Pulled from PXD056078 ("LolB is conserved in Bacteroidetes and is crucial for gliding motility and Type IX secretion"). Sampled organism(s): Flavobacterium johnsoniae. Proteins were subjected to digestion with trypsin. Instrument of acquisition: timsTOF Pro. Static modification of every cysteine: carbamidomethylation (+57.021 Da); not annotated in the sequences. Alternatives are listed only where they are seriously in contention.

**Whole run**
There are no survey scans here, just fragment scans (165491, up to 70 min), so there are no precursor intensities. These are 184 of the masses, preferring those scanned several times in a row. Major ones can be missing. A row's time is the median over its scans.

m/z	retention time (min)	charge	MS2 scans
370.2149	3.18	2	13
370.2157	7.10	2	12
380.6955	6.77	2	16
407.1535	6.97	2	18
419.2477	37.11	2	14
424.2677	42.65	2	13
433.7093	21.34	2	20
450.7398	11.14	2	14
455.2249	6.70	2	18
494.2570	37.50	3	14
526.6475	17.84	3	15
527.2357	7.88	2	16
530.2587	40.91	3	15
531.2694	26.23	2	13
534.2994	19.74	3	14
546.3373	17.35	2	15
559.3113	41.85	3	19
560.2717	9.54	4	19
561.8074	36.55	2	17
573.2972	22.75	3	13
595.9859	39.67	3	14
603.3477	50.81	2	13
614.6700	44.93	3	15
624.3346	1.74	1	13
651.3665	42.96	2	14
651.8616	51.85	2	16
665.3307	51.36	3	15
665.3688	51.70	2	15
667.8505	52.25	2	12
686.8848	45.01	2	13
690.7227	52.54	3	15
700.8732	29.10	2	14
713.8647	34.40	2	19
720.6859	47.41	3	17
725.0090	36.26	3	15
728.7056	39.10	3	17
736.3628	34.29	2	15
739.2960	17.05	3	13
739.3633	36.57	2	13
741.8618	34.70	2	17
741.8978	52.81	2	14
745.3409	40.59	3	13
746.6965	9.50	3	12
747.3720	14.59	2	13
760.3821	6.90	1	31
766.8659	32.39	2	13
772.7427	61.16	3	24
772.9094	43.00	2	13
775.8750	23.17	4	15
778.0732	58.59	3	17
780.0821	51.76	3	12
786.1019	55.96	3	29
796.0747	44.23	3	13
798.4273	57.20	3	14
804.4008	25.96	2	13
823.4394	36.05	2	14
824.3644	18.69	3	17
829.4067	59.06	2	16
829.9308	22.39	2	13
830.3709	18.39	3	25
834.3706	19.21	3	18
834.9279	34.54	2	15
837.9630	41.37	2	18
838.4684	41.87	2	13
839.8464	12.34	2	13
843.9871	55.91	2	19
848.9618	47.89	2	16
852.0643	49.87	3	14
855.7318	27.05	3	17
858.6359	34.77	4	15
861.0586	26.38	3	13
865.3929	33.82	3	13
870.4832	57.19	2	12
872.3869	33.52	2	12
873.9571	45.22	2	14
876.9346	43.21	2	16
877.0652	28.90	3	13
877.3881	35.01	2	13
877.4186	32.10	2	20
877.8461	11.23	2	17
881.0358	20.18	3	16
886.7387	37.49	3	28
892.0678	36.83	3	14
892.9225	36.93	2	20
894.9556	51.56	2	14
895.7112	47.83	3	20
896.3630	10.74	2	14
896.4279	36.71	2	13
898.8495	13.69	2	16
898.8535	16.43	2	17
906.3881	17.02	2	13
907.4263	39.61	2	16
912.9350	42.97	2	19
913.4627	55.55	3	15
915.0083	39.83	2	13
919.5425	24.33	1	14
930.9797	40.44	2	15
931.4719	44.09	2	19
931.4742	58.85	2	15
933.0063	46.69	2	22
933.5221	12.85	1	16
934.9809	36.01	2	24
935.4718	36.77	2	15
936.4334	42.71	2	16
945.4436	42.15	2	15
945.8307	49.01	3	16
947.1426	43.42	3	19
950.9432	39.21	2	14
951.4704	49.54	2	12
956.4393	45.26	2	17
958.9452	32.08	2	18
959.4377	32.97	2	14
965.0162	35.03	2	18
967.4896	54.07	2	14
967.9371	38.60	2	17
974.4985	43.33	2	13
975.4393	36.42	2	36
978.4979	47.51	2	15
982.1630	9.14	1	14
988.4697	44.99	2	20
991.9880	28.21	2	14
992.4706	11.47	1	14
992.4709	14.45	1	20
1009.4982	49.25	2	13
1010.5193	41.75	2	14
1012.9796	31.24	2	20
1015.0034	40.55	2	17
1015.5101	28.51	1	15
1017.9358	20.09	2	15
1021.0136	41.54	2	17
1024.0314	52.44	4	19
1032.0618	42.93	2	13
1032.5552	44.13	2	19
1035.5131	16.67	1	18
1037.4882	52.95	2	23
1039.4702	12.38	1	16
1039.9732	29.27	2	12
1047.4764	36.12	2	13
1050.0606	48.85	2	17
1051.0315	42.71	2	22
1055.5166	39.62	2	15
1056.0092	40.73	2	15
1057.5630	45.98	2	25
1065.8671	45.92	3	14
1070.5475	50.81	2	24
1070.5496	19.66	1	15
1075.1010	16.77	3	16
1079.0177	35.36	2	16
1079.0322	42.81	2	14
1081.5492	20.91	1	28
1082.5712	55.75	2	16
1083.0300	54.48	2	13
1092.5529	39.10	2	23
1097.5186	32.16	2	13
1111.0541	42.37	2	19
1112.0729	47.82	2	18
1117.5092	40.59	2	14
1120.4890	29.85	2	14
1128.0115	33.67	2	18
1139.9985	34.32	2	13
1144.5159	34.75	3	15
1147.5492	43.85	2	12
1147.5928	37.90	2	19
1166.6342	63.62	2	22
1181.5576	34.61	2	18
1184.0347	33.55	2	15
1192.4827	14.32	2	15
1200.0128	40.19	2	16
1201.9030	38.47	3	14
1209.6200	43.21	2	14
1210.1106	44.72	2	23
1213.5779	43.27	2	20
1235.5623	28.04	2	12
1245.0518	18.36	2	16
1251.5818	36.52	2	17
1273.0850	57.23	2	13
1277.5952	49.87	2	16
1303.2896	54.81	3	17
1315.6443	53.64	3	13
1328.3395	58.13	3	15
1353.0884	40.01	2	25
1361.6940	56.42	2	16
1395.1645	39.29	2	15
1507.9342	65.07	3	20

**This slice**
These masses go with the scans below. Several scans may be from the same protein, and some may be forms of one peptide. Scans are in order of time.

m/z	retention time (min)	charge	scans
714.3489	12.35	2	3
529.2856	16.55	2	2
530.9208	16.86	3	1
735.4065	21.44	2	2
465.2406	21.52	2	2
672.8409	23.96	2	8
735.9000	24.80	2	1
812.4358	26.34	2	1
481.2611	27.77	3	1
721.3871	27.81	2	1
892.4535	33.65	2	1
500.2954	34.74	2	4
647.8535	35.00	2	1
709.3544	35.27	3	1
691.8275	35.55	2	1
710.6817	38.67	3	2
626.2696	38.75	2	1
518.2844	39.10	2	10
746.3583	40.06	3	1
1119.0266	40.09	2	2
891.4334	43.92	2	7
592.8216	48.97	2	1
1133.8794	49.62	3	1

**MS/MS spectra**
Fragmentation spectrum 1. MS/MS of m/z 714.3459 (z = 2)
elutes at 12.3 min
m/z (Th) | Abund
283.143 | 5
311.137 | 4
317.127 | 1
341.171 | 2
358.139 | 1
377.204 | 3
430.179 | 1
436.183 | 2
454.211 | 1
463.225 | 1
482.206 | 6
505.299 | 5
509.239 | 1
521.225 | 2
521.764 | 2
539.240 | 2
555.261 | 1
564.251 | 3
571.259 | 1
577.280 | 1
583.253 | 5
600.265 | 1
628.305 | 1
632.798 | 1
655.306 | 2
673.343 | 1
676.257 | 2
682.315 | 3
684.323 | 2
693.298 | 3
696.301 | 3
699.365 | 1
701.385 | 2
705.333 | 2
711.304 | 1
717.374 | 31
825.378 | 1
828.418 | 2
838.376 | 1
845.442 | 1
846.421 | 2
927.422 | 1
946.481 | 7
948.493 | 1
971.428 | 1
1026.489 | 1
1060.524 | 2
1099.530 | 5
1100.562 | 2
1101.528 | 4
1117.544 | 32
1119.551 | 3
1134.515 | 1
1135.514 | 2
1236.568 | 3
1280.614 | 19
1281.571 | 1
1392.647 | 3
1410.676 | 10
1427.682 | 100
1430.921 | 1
Likeliest peptide: FYGNTQPDKTEK
Estimated probability: 0.99
Competing matches: nothing close
Source protein: SusC-like TonB-dependent receptor (Fjoh_2711, A5FGE4)
Ion assignments: {"precursor": 1427.682, "y10": 1117.544, "y6": 717.374, "y11": 1280.614, "y8": 946.481, "b4": 482.206, "b5": 583.253, "a2": 283.143, "y4": 505.299, "y10-18": 1099.530, "b2": 311.137, "y3": 377.204, "b6-18": 693.298, "y9-18^2": 521.764, "y7-17": 828.418, "precursor-18^2": 705.333, "int YGNT": 436.183, "b10-17": 1135.514, "y9": 1060.524, "b11": 1281.571, "b10-18": 1134.515, "b6": 711.304, "y6-18": 699.365, "y7": 845.442}

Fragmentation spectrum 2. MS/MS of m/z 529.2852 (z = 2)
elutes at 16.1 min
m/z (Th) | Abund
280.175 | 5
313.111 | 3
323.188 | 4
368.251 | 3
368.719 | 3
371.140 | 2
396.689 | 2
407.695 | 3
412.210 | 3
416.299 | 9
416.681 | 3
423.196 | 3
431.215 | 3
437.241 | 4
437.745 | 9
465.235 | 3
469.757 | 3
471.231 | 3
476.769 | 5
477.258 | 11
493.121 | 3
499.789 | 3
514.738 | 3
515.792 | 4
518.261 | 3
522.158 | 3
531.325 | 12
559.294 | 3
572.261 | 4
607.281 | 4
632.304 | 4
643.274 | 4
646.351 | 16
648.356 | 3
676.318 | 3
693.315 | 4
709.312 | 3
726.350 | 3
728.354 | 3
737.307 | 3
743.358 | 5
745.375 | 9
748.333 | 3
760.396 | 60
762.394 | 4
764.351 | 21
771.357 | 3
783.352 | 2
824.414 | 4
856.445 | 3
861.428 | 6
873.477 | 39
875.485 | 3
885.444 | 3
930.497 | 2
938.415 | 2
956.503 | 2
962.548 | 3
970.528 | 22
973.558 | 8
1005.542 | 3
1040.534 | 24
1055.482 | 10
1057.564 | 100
Likeliest peptide: SPLNDDLRK
Estimated probability: 0.99
Competing matches: nothing close
Source protein: SusC-like TonB-dependent receptor (Fjoh_2711, A5FGE4)
Ion assignments: {"precursor": 1057.564, "y6": 760.396, "y7": 873.477, "y8": 970.528, "y5": 646.351, "y4": 531.325, "y8-17^2": 477.258, "y3": 416.299, "y6-17": 743.358, "y8-18^2": 476.769, "y7^2": 437.241, "y7-17": 856.445}

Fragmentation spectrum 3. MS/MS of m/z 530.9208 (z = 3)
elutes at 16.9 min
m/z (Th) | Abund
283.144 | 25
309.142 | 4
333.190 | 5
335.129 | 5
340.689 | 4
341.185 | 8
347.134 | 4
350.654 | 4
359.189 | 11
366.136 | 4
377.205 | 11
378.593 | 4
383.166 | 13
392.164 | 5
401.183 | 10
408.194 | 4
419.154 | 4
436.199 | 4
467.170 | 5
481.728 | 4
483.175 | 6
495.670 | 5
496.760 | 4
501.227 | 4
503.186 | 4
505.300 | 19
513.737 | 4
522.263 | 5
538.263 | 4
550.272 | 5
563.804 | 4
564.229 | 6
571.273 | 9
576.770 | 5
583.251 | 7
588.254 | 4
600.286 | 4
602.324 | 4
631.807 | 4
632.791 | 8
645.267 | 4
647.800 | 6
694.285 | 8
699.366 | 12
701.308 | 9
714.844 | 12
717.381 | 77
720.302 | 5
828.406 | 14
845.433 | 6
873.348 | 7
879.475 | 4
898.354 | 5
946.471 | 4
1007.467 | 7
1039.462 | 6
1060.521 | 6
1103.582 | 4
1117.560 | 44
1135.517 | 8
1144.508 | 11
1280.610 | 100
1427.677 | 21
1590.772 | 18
Compared with scan 1, this peptide measures about 163.06 Da heavier. Recurring here: scan 1's y3, y4, y6, y7, y8, y9, y10 and y11. Moved by the same mass: scan 1's b4 to 645.267 (b5 here).
Likeliest peptide: YFYGNTQPDKTEK
Estimated probability: 0.99
Competing matches: nothing close
Source protein: SusC-like TonB-dependent receptor (Fjoh_2711, A5FGE4)
Ion assignments: {"y11": 1280.610, "y6": 717.381, "y10": 1117.560, "a2": 283.144, "y12": 1427.677, "y4": 505.300, "y7-17": 828.406, "y6-18": 699.366, "y3": 377.205, "y6^2": 359.189, "int PDKTE": 571.273, "y7": 845.433, "y9": 1060.521, "y10-18^2": 550.272, "y9-17^2": 522.263, "y5-18": 602.324, "y8": 946.471, "y11-18^2": 631.807, "b5": 645.267}

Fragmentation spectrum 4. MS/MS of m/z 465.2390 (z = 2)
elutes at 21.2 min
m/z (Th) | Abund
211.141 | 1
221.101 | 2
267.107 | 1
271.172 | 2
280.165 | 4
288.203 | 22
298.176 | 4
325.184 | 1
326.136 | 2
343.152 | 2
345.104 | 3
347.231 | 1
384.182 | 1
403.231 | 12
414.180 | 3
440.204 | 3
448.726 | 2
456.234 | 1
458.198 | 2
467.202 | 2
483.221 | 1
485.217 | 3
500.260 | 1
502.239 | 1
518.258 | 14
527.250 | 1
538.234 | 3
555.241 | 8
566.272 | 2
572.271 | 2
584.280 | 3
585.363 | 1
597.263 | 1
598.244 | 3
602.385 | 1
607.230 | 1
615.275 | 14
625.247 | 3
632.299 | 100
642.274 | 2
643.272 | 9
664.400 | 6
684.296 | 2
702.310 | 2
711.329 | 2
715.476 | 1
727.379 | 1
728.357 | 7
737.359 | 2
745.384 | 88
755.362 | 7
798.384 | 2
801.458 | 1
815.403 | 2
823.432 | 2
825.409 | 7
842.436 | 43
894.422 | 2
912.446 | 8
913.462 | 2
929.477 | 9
Against scan 2, this peptide measures about 128.09 Da lighter. Moved by the same mass: scan 2's y3 to 288.203 (y2 here), y4 to 403.231 (y3 here), y5 to 518.258 (y4 here), y6 to 632.299 (y5 here), y7 to 745.384 (y6 here).
Likeliest peptide: SPLNDDLR
Estimated probability: 0.99
Competing matches: nothing close
Source protein: SusC-like TonB-dependent receptor (Fjoh_2711, A5FGE4)
Ion assignments: {"y5": 632.299, "y6": 745.384, "y7": 842.436, "y2": 288.203, "y4": 518.258, "y5-17": 615.275, "y3": 403.231, "int PLNDD": 555.241, "y7-17": 825.409, "b7": 755.362, "y6-17": 728.357, "b3-18": 280.165, "b3": 298.176, "b6-17": 625.247, "int NDD": 345.104, "b6": 642.274, "b5": 527.250, "precursor-18^2": 456.234, "y6-18": 727.379}
Further peaks fit a co-eluting peptide: EHFAVLSK (2+, m/z 465.76): b2 267.107, y3 347.231, b3 414.180, b4 485.217, b5 584.280, y6 664.400, y7 801.458

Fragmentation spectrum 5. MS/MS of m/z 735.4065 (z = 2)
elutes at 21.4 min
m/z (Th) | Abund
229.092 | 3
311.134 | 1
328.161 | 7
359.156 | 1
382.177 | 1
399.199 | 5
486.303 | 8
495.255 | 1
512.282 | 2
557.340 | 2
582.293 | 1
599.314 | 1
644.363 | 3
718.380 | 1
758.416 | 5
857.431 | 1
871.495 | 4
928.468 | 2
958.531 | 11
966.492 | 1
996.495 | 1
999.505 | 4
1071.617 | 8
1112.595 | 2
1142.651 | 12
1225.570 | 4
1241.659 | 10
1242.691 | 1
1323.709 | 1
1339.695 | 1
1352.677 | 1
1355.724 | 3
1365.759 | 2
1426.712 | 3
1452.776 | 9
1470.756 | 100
Likeliest peptide: NNVALSLNSAPNKK
Estimated probability: 0.99
Competing matches: nothing close
Source protein: SusC-like TonB-dependent receptor (Fjoh_2711, A5FGE4)
Ion assignments: {"y11": 1142.651, "y9": 958.531, "y4": 486.303, "y10": 1071.617, "b3": 328.161, "b4": 399.199, "y7": 758.416, "y8": 871.495, "b2": 229.092, "b5": 512.282, "y5": 557.340, "b6-17": 582.293, "b13": 1323.709, "b6": 599.314, "b3-17": 311.134, "b10-18": 966.492, "b5-17": 495.255}

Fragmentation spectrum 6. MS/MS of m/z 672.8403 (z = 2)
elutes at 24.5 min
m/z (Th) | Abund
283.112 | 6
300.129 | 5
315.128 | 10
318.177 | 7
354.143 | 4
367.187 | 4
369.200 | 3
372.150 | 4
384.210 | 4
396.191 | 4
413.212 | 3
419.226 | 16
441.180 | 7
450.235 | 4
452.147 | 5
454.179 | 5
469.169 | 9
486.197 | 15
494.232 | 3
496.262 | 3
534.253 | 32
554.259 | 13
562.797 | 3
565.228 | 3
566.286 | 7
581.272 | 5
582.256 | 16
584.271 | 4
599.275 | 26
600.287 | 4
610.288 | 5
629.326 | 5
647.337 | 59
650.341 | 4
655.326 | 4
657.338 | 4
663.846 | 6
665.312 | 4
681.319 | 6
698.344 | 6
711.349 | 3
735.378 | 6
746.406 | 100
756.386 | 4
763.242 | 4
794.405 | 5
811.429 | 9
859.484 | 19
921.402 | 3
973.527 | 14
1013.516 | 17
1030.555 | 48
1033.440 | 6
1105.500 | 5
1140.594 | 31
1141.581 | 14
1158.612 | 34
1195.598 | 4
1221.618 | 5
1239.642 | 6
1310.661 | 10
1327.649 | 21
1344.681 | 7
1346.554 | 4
Likeliest peptide: DAQGNIVLDTNGK
Estimated probability: 0.99
Competing matches: nothing close
Source protein: SusC-like TonB-dependent receptor (Fjoh_2711, A5FGE4)
Ion assignments: {"y7": 746.406, "y6": 647.337, "y10": 1030.555, "y11": 1158.612, "y5": 534.253, "y11-18": 1140.594, "b6": 599.275, "y8": 859.484, "y10-17": 1013.516, "y4": 419.226, "b6-17": 582.256, "b5": 486.197, "y11-17": 1141.581, "y9": 973.527, "b3": 315.128, "b5-17": 469.169, "b8": 811.429, "precursor": 1344.681, "y3": 318.177, "b7-17": 681.319, "b7": 698.344, "precursor-18^2": 663.846, "int QGN": 300.129, "b8-17": 794.405, "b6-18": 581.272, "y6-18": 629.326, "b4-18": 354.143, "b4": 372.150, "int QGNI": 413.212}

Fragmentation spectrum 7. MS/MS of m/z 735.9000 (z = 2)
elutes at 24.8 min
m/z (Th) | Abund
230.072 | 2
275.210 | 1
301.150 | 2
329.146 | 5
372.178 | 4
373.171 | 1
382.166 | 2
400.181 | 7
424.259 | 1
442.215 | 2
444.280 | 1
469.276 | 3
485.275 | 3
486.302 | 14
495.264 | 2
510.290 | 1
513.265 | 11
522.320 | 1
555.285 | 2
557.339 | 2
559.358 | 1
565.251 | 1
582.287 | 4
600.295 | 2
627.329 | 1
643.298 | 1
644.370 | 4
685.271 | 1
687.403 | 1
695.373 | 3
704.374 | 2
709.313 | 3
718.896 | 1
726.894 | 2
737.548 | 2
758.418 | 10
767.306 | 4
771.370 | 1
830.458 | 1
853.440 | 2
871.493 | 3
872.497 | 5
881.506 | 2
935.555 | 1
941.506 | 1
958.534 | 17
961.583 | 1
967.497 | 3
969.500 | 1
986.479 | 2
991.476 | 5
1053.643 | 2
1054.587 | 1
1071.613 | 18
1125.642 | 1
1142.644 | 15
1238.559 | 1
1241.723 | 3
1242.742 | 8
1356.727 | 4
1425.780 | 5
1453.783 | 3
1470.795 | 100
Compared with scan 5, this peptide measures about 0.99 Da heavier. Recurring here: that scan's y4, y5, y7, y8, y9, y10 and y11. Moved by the same mass: that scan's b3 to 329.146, b4 to 400.181, b5 to 513.265, b6 to 600.295.
Likeliest peptide: N[+0.9840]NVALSLNSAPNKK
Estimated probability: 0.55
Competing matches: NN[+0.9840]VALSLNSAPNKK (0.40)
Localization is not certain.
Source protein: SusC-like TonB-dependent receptor (Fjoh_2711, A5FGE4)
Ion assignments for the leading candidate: {"precursor": 1470.795, "y10": 1071.613, "y9": 958.534, "y11": 1142.644, "y4": 486.302, "b5": 513.265, "y7": 758.418, "b4": 400.181, "b3": 329.146, "y6": 644.370, "b6-18": 582.287, "b7-18": 695.373, "y12": 1241.723, "b10-18": 967.497, "y8": 871.493, "y4-17": 469.276, "y5": 557.339, "b6": 600.295, "a3": 301.150, "b5-18": 495.264, "b4-18": 382.166, "precursor-18^2": 726.894, "y11-17": 1125.642, "y10-17": 1054.587, "y2": 275.210, "y9-17": 941.506}

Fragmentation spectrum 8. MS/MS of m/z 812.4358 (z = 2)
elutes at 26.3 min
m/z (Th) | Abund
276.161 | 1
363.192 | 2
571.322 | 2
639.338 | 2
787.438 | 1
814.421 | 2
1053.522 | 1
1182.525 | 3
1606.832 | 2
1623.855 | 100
Likeliest peptide: KISIETNAQYISEK
Estimated probability: 0.60
Competing matches: other (0.40)
Source protein: SusC-like TonB-dependent receptor (Fjoh_2711, A5FGE4), if the peptide is right
Ion assignments: {"precursor": 1623.855, "y5": 639.338, "y3": 363.192, "y9": 1053.522}

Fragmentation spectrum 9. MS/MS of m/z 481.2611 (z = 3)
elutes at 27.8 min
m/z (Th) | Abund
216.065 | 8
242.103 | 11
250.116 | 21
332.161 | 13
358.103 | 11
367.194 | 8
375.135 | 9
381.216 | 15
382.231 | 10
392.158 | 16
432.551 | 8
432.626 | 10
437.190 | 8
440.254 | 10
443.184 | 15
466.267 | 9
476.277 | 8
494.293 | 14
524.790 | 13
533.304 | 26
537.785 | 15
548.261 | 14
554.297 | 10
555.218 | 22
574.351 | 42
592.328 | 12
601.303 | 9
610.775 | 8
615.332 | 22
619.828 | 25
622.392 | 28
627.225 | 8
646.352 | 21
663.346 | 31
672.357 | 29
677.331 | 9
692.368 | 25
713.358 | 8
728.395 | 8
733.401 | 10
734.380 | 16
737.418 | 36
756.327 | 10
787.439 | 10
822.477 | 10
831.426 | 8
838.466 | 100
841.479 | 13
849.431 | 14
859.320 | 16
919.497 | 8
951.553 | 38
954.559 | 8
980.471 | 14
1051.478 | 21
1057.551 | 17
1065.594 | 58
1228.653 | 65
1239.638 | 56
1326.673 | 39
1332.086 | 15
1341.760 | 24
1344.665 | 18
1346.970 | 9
Likeliest peptide: VNYNITDKIYAK
Estimated probability: 0.99
Competing matches: nothing close
Source protein: SusC-like TonB-dependent receptor (Fjoh_2711, A5FGE4)
Ion assignments: {"y7": 838.466, "y10": 1228.653, "y9": 1065.594, "y8": 951.553, "y6": 737.418, "y11-17^2": 663.346, "y5": 622.392, "y9^2": 533.304, "int NYN": 392.158, "y3": 381.216, "y4": 494.293, "y9-17^2": 524.790, "y8^2": 476.277}

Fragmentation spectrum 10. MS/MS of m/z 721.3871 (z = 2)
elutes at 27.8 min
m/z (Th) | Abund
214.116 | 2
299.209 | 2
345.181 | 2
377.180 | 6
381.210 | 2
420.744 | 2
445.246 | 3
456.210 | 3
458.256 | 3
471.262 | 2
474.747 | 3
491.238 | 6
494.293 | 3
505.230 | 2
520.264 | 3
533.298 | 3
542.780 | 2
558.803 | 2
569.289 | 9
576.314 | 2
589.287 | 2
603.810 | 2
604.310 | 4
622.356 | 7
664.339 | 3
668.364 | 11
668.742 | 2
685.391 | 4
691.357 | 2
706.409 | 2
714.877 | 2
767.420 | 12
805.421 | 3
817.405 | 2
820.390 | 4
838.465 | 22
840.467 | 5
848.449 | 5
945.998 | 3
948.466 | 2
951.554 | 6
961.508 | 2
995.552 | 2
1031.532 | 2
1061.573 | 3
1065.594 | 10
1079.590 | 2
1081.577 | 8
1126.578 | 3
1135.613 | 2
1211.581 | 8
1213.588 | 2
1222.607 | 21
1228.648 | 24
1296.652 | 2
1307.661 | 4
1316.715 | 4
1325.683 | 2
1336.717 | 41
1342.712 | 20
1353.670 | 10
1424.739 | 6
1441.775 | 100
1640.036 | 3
Same neutral mass as scan 9, in a different charge state and at about the same time. Shared peaks include scan 9's y3, y4, y7, y8, y9, y9^2 and y10.
Likeliest peptide: VNYNITDKIYAK
Estimated probability: 0.99
Competing matches: nothing close
Source protein: SusC-like TonB-dependent receptor (Fjoh_2711, A5FGE4)
Ion assignments: {"y10": 1228.648, "y7": 838.465, "y11": 1342.712, "y9": 1065.594, "b3": 377.180, "y8": 951.554, "b5": 604.310, "b7": 820.390, "b9": 1061.573, "y9^2": 533.298, "y4": 494.293, "b8^2": 474.747, "y3": 381.210, "a5": 576.314, "b8": 948.466, "y11-17": 1325.683, "b2": 214.116, "b10-18^2": 603.810}

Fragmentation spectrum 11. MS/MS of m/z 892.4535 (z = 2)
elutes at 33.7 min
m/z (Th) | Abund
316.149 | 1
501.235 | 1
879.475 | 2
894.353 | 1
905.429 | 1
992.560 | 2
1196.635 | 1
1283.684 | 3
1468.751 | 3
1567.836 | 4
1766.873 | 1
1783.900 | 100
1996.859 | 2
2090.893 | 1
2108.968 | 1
Likeliest peptide: SEVNASGFLGYRGDIAK
Estimated probability: 0.90
Competing matches: nothing close
Source protein: SusC-like TonB-dependent receptor (Fjoh_2711, A5FGE4)
Ion assignments: {"precursor": 1783.900, "y15": 1567.836, "y14": 1468.751, "y12": 1283.684, "y8": 879.475, "y9": 992.560, "b3": 316.149, "b5": 501.235}

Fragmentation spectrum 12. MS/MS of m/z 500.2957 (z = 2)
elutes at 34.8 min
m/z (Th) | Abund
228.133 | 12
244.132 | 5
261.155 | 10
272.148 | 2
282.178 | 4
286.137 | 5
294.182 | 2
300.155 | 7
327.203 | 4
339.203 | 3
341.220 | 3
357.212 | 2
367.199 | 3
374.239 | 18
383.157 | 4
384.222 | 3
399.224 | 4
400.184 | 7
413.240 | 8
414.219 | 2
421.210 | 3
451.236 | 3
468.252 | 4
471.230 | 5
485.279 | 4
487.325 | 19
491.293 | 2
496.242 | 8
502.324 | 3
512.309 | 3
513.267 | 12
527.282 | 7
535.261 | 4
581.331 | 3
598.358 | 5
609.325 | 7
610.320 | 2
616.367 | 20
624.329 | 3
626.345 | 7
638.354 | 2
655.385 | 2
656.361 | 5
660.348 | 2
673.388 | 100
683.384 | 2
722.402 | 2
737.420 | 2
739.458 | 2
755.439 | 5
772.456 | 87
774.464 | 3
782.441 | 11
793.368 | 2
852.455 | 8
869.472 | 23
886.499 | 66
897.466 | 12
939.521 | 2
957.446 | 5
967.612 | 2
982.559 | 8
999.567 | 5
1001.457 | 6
Likeliest peptide: INVGEILNK
Estimated probability: 0.99
Competing matches: nothing close
Source protein: SusC-like TonB-dependent receptor (Fjoh_2711, A5FGE4)
Ion assignments: {"y6": 673.388, "y7": 772.456, "y8": 886.499, "y8-17": 869.472, "y5": 616.367, "y4": 487.325, "y3": 374.239, "b2": 228.133, "b5": 513.267, "y2": 261.155, "b5-17": 496.242, "int GEIL": 413.240, "b6": 626.345, "int GEI": 300.155, "b6-17": 609.325, "int NVGE": 400.184, "y5-18": 598.358, "int VGE": 286.137, "y6-17": 656.361, "y2-17": 244.132, "int VGEI": 399.224, "b3": 327.203, "b4-17": 367.199, "int ILN": 341.220, "b4": 384.222, "precursor-18^2": 491.293, "y3-17": 357.212, "b7-17": 722.402}

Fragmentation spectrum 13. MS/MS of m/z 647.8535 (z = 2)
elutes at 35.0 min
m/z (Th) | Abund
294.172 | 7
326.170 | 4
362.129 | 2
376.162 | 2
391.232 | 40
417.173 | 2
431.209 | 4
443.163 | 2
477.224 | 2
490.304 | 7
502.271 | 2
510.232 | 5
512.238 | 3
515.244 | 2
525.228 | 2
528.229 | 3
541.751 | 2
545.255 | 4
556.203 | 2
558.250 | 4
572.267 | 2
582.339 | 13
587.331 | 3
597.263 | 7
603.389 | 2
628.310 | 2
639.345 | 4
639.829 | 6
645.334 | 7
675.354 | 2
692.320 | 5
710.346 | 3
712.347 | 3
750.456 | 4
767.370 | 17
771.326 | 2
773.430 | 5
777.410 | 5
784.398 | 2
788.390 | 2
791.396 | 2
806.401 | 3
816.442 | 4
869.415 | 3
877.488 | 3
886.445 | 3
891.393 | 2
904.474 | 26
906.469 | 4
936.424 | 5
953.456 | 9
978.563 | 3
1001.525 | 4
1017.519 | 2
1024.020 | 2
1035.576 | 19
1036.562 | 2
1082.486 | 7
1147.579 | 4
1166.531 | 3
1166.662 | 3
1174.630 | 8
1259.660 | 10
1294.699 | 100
Likeliest peptide: MKGNNFIVPFK
Estimated probability: 0.99
Competing matches: nothing close
Source protein: SusC-like TonB-dependent receptor (Fjoh_2711, A5FGE4)
Ion assignments: {"precursor": 1294.699, "y3": 391.232, "b8": 904.474, "y9": 1035.576, "y10^2": 582.339, "y4": 490.304, "b6": 692.320, "b9": 1001.525, "b5": 545.255, "b4": 431.209, "y6": 750.456, "precursor-17^2": 639.345, "b5-17": 528.229, "y5": 603.389, "int NNF": 376.162}
Further peaks fit a co-eluting peptide: ITEWGLSYDGR (2+, m/z 648.81): y4 510.232, y5 597.263, y6 710.346, y7 767.370, y8 953.456

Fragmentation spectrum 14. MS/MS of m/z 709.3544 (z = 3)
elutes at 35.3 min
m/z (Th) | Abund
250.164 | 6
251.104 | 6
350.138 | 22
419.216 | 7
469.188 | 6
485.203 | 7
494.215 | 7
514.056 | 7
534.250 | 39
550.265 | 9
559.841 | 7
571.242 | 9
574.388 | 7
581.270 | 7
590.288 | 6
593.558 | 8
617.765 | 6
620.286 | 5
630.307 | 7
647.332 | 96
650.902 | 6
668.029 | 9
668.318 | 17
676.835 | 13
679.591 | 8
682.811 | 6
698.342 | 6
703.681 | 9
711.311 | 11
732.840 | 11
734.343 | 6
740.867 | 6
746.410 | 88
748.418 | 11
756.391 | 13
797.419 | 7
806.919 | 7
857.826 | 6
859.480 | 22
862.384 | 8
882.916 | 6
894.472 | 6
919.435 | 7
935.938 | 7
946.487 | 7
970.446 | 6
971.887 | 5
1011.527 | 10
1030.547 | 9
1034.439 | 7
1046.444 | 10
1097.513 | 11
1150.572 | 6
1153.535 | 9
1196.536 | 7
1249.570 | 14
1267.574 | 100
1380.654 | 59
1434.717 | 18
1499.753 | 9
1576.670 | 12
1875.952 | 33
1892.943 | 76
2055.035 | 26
Compared with scan 6, the neutral mass is about 781.38 Da heavier. Shared peaks include that scan's y5, y6, y7, y8 and y10. Shifted by that mass: that scan's b4 to 1153.535 (b10 here), b5 to 1267.574 (b11 here), b6 to 1380.654 (b12 here).
Likeliest peptide: AYDYLRDAQGNIVLDTNGK
Estimated probability: 0.99
Competing matches: nothing close
Source protein: SusC-like TonB-dependent receptor (Fjoh_2711, A5FGE4)
Ion assignments: {"b11": 1267.574, "y6": 647.332, "y7": 746.410, "b12": 1380.654, "y5": 534.250, "y18": 2055.035, "y8": 859.480, "b3": 350.138, "b11-18": 1249.570, "y10": 1030.547, "precursor-17^3": 703.681, "b10": 1153.535, "y17^2": 946.487, "y6-17": 630.307}

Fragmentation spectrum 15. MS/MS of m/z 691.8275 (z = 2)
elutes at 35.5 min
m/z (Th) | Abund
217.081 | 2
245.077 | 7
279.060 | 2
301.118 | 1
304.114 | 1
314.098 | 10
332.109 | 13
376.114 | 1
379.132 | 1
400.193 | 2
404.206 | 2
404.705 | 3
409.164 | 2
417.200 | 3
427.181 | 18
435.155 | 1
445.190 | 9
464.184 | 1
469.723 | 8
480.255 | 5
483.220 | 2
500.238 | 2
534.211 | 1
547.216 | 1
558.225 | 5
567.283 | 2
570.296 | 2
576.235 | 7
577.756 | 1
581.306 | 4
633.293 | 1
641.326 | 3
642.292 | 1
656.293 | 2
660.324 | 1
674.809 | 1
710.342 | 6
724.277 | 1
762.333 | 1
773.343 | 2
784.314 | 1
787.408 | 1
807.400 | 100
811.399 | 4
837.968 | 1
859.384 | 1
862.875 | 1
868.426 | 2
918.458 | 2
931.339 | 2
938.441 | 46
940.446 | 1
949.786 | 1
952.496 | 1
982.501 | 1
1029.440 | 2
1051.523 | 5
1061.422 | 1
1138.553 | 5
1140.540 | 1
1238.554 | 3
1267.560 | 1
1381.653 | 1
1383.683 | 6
Likeliest peptide: DESIMPETTFGR
Estimated probability: 0.90
Competing matches: nothing close
Source protein: SusC-like TonB-dependent receptor (Fjoh_2711, A5FGE4)
Ion assignments: {"y7": 807.400, "y8": 938.441, "b4-18": 427.181, "b3": 332.109, "b3-18": 314.098, "b4": 445.190, "y8^2": 469.723, "b2": 245.077, "b5": 576.235, "y6": 710.342, "y9": 1051.523, "y4": 480.255, "y10": 1138.553, "b5-18": 558.225, "y5": 581.306, "a4": 417.200, "y7^2": 404.206, "a2": 217.081, "a3": 304.114, "b7-18": 784.314}

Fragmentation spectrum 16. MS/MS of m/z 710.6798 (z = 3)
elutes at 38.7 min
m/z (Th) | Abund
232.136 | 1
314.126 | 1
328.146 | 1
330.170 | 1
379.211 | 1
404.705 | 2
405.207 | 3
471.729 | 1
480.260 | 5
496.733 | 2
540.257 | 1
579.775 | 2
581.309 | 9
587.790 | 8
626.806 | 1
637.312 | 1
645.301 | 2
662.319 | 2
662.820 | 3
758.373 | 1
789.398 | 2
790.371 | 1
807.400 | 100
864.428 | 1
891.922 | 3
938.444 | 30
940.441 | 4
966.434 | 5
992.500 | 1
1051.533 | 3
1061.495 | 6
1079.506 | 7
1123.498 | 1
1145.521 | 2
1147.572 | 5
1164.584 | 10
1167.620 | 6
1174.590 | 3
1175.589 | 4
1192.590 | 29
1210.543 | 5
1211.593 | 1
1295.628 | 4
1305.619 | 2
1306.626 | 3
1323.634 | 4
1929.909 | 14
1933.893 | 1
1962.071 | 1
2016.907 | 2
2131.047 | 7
Against scan 15, the neutral mass is about 747.38 Da heavier. Shared peaks include scan 15's y4, y5, y7, y8 and y9. Shifted by that mass: that scan's b3 to 1079.506 (b10 here), b4 to 1192.590 (b11 here), b5 to 1323.634 (b12 here).
Likeliest peptide: LSFGNTKDESIMPETTFGR
Estimated probability: 0.99
Competing matches: nothing close
Source protein: SusC-like TonB-dependent receptor (Fjoh_2711, A5FGE4)
Ion assignments: {"y7": 807.400, "y8": 938.444, "b11": 1192.590, "y17": 1929.909, "y5": 581.309, "b11-18^2": 587.790, "b10": 1079.506, "b10-18": 1061.495, "y4": 480.260, "b12": 1323.634, "a12": 1295.628, "y9": 1051.533, "b12^2 13C": 662.820, "y16^2": 891.922, "b11-18": 1174.590, "b12-18 13C": 1306.626, "b12-18": 1305.619, "b12^2": 662.319, "y7-18": 789.398, "b9^2": 496.733, "y7-17": 790.371, "int ESI": 330.170, "b10^2": 540.257, "y3": 379.211}

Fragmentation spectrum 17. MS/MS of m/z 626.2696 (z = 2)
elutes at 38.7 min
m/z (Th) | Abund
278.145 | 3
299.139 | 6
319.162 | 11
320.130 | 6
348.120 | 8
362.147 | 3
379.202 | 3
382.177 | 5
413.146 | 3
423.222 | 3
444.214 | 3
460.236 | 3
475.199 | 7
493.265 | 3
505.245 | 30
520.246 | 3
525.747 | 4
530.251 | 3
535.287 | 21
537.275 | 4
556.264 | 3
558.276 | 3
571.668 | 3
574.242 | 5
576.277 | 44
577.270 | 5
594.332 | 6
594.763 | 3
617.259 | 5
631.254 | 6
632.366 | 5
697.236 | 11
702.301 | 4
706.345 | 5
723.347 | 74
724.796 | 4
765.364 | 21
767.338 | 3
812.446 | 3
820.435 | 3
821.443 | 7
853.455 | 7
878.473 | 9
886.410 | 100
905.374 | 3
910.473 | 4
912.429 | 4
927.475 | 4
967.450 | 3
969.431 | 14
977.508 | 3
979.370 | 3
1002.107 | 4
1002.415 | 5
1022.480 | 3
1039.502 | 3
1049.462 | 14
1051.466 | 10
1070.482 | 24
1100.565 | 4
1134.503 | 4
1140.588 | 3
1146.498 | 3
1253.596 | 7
Likeliest peptide: DSYYFAWGDK
Estimated probability: 0.99
Competing matches: nothing close
Source protein: SusC-like TonB-dependent receptor (Fjoh_2711, A5FGE4)
Ion assignments: {"y7": 886.410, "y6": 723.347, "y5": 576.277, "y4": 505.245, "y8": 1049.462, "y3": 319.162, "b3-18": 348.120, "int YFA": 382.177, "precursor-18^2": 617.259}

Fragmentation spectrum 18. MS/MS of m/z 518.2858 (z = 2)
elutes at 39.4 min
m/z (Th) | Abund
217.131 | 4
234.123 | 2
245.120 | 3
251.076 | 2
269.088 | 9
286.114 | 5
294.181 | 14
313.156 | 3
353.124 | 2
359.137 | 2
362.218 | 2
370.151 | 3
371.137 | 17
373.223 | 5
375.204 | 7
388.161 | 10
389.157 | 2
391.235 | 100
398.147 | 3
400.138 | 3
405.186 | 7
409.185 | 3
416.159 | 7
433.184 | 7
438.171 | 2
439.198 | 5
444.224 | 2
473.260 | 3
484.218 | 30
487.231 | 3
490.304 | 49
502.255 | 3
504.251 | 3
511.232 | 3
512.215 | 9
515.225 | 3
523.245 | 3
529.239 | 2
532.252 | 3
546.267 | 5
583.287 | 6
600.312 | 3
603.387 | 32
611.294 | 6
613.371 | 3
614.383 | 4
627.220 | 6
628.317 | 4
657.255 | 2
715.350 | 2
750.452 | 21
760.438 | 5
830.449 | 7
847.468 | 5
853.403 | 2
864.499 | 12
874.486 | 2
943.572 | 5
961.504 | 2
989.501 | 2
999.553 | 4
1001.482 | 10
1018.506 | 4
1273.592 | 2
Against scan 13, this peptide measures about 259.14 Da lighter. The peaks in common include scan 13's y3, y4, y5 and y6. Moved by the same mass: scan 13's b5 to 286.114 (b3 here), b6 to 433.184 (b4 here).
Likeliest peptide: GNNFIVPFK
Estimated probability: 0.99
Competing matches: nothing close
Source protein: SusC-like TonB-dependent receptor (Fjoh_2711, A5FGE4)
Ion assignments: {"y3": 391.235, "y4": 490.304, "y5": 603.387, "y6": 750.452, "y2": 294.181, "y7": 864.499, "b3-17": 269.088, "a4": 405.186, "int NFI": 375.204, "b4-17": 416.159, "b4": 433.184, "b5": 546.267, "y3-18": 373.223, "b3": 286.114, "y7-17": 847.468, "b6-17": 628.317, "b5-17": 529.239}

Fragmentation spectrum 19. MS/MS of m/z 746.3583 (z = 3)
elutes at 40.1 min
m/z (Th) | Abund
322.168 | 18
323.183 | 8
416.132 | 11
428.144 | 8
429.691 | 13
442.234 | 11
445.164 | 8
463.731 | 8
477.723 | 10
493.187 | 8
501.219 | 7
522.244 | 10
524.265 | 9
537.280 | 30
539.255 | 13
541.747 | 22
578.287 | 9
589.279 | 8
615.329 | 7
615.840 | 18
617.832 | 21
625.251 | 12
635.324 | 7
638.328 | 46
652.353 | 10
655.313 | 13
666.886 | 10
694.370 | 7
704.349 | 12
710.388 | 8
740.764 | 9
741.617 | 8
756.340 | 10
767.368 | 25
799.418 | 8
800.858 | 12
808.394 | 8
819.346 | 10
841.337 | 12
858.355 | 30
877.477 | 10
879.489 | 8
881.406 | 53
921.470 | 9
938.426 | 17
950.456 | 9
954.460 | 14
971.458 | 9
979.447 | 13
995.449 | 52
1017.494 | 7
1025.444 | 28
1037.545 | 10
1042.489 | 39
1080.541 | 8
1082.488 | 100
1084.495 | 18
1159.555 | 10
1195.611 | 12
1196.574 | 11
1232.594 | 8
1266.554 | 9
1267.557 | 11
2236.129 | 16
Likeliest peptide: TGYSFSNTLAISGGNETTNFR
Estimated probability: 0.99
Competing matches: nothing close
Source protein: SusC-like TonB-dependent receptor (Fjoh_2711, A5FGE4)
Ion assignments: {"y10": 1082.488, "y7": 881.406, "y9": 995.449, "y5": 638.328, "b10": 1042.489, "y4": 537.280, "b8": 858.355, "b10-17": 1025.444, "y6": 767.368, "y10^2": 541.747, "y8": 938.426, "b8-17": 841.337, "b6-18": 625.251, "b9": 971.458, "y11-18^2": 589.279}

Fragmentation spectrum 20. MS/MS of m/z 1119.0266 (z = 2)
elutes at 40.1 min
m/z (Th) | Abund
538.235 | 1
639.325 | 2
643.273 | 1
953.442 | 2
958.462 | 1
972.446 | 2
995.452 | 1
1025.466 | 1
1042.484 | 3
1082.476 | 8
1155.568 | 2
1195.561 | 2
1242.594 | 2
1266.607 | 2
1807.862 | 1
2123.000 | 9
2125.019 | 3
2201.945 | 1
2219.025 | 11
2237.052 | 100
Same neutral mass as scan 19, in a different charge state and at about the same time. The peaks in common include that scan's b10, y9 and y10.
Likeliest peptide: TGYSFSNTLAISGGNETTNFR
Estimated probability: 0.90
Competing matches: nothing close
Source protein: SusC-like TonB-dependent receptor (Fjoh_2711, A5FGE4)
Ion assignments: {"precursor": 2237.052, "y10": 1082.476, "b10": 1042.484, "b9-18": 953.442, "y11": 1195.561, "y12": 1266.607, "b11": 1155.568, "b12": 1242.594, "b10-17": 1025.466, "b5-18": 538.235, "b6": 643.273, "y9": 995.452, "y18^2": 958.462}

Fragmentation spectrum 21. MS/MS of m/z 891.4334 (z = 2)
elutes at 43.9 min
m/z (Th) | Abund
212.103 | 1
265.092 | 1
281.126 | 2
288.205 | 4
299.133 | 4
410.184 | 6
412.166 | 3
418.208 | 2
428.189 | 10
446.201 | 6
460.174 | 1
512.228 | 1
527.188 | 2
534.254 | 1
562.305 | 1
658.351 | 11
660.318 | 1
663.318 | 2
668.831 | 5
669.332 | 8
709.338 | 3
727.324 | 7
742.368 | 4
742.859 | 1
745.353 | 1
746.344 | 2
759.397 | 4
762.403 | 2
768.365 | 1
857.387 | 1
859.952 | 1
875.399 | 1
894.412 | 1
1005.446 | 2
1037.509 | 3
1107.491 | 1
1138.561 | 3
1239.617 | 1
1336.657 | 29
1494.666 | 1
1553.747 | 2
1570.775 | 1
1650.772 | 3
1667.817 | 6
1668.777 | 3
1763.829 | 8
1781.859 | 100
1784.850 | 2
Likeliest peptide: NPSFPTTFMTPGTDIR
Estimated probability: 0.99
Competing matches: nothing close
Source protein: SusC-like TonB-dependent receptor (Fjoh_2711, A5FGE4)
Ion assignments: {"precursor": 1781.859, "y12": 1336.657, "y6": 658.351, "b4-18": 428.189, "y12^2 13C": 669.332, "y15": 1667.817, "b4": 446.201, "y12^2": 668.831, "b3": 299.133, "y2": 288.205, "y13^2": 742.368, "y7": 759.397, "y9": 1037.509, "y10": 1138.561, "y15-17": 1650.772, "y14-17": 1553.747, "a4": 418.208, "b3-18": 281.126, "b9-18": 1005.446, "y12-17^2": 660.318, "b10-17": 1107.491, "b14": 1494.666, "y11": 1239.617, "b2": 212.103, "b8-17": 875.399, "y14": 1570.775, "b7": 745.353}

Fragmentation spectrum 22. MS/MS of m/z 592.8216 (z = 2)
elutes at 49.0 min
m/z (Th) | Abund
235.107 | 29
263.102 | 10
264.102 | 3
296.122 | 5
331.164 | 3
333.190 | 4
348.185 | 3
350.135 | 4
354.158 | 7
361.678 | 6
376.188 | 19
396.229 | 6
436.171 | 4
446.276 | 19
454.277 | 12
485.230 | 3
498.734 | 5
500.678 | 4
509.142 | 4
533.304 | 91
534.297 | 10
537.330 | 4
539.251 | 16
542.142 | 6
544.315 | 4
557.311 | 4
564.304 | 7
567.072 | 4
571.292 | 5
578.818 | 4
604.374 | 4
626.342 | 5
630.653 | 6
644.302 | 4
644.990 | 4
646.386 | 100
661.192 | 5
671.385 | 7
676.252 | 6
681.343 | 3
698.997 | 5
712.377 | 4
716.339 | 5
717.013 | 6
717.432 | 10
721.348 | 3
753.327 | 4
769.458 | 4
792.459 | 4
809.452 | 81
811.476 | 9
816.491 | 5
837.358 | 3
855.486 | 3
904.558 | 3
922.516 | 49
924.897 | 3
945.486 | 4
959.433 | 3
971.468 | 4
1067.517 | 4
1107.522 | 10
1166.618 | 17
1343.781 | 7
Likeliest peptide: DFLYLSLTGR
Estimated probability: 0.99
Competing matches: nothing close
Source protein: SusC-like TonB-dependent receptor (Fjoh_2711, A5FGE4)
Ion assignments: {"y6": 646.386, "y5": 533.304, "y7": 809.452, "a2": 235.107, "y4": 446.276, "b3": 376.188, "b4": 539.251, "b2": 263.102, "y7-18^2": 396.229, "y3": 333.190, "a3": 348.185, "b6-18": 721.348}

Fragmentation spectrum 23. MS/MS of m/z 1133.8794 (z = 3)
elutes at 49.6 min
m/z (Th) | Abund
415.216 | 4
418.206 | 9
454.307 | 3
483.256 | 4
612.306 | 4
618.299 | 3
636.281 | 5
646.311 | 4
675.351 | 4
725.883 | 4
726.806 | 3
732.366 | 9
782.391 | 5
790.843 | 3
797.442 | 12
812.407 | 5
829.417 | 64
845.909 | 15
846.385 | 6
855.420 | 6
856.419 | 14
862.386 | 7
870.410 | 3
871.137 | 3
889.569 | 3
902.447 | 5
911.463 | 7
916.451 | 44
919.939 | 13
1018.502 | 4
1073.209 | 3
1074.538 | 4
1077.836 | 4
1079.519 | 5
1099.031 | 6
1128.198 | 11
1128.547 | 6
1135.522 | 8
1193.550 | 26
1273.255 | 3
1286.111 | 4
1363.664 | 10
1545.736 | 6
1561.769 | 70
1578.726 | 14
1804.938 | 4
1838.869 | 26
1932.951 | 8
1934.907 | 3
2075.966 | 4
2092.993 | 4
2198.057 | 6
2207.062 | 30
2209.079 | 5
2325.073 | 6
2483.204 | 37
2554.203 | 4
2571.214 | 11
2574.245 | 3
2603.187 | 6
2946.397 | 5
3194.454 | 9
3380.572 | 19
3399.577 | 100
Likeliest peptide: AVIGIDDINYEYTEIEPTGINYSPGGSIENR
Estimated probability: 0.99
Competing matches: nothing close
Source protein: SusC-like TonB-dependent receptor (Fjoh_2711, A5FGE4)
Ion assignments: {"y15": 1561.769, "y8": 829.417, "y9": 916.451, "b20": 2207.062, "y11": 1193.550, "b16": 1838.869, "y16^2": 845.909, "b14-18": 1578.726, "b8": 797.442, "b23": 2571.214, "precursor-17^3": 1128.198, "y13": 1363.664, "y7": 732.366, "y3": 418.206, "y18": 1932.951, "y23": 2603.187, "y20^2": 1099.031, "y10": 1079.519, "y17^2": 902.447, "b23-17": 2554.203, "b10": 1074.538, "int PTGIN": 483.256, "y8^2": 415.216, "b19-18": 2075.966, "y6": 675.351, "b5": 454.307}

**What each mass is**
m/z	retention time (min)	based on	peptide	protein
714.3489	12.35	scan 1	FYGNTQPDKTEK	SusC-like TonB-dependent receptor (A5FGE4)
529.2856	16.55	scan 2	SPLNDDLRK	SusC-like TonB-dependent receptor (A5FGE4)
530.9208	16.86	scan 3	YFYGNTQPDKTEK	SusC-like TonB-dependent receptor (A5FGE4)
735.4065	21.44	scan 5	NNVALSLNSAPNKK	SusC-like TonB-dependent receptor (A5FGE4)
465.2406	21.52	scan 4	SPLNDDLR	SusC-like TonB-dependent receptor (A5FGE4)
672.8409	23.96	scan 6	DAQGNIVLDTNGK	SusC-like TonB-dependent receptor (A5FGE4)
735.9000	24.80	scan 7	N[+0.9840]NVALSLNSAPNKK (site uncertain)	SusC-like TonB-dependent receptor (A5FGE4)
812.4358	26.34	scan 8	KISIETNAQYISEK (uncertain)	SusC-like TonB-dependent receptor (A5FGE4), if the peptide is right
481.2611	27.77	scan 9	VNYNITDKIYAK	SusC-like TonB-dependent receptor (A5FGE4)
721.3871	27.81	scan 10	VNYNITDKIYAK	SusC-like TonB-dependent receptor (A5FGE4)
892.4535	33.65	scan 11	SEVNASGFLGYRGDIAK	SusC-like TonB-dependent receptor (A5FGE4)
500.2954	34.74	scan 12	INVGEILNK	SusC-like TonB-dependent receptor (A5FGE4)
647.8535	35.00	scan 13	MKGNNFIVPFK	SusC-like TonB-dependent receptor (A5FGE4)
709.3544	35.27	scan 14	AYDYLRDAQGNIVLDTNGK	SusC-like TonB-dependent receptor (A5FGE4)
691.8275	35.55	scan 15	DESIMPETTFGR	SusC-like TonB-dependent receptor (A5FGE4)
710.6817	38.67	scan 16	LSFGNTKDESIMPETTFGR	SusC-like TonB-dependent receptor (A5FGE4)
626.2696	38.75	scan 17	DSYYFAWGDK	SusC-like TonB-dependent receptor (A5FGE4)
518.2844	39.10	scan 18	GNNFIVPFK	SusC-like TonB-dependent receptor (A5FGE4)
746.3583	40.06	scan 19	TGYSFSNTLAISGGNETTNFR	SusC-like TonB-dependent receptor (A5FGE4)
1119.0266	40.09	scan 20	TGYSFSNTLAISGGNETTNFR	SusC-like TonB-dependent receptor (A5FGE4)
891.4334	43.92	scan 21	NPSFPTTFMTPGTDIR	SusC-like TonB-dependent receptor (A5FGE4)
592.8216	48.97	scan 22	DFLYLSLTGR	SusC-like TonB-dependent receptor (A5FGE4)
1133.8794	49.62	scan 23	AVIGIDDINYEYTEIEPTGINYSPGGSIENR	SusC-like TonB-dependent receptor (A5FGE4)

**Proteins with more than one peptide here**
- Scans 1, 2, 3, 4, 5, 6, 7, 9, 10, 11, 12, 13, 14, 15, 16, 17, 18, 19, 20, 21, 22 and 23: 19 peptides of SusC-like TonB-dependent receptor (Fjoh_2711, A5FGE4). These scans cover residues 300-309, 339-392, 418-433, 464-472, 480-522, 527-543, 565-588, 608-617, 757-765 and 831-849 of its 1032 residues. Scan 8 may belong here too.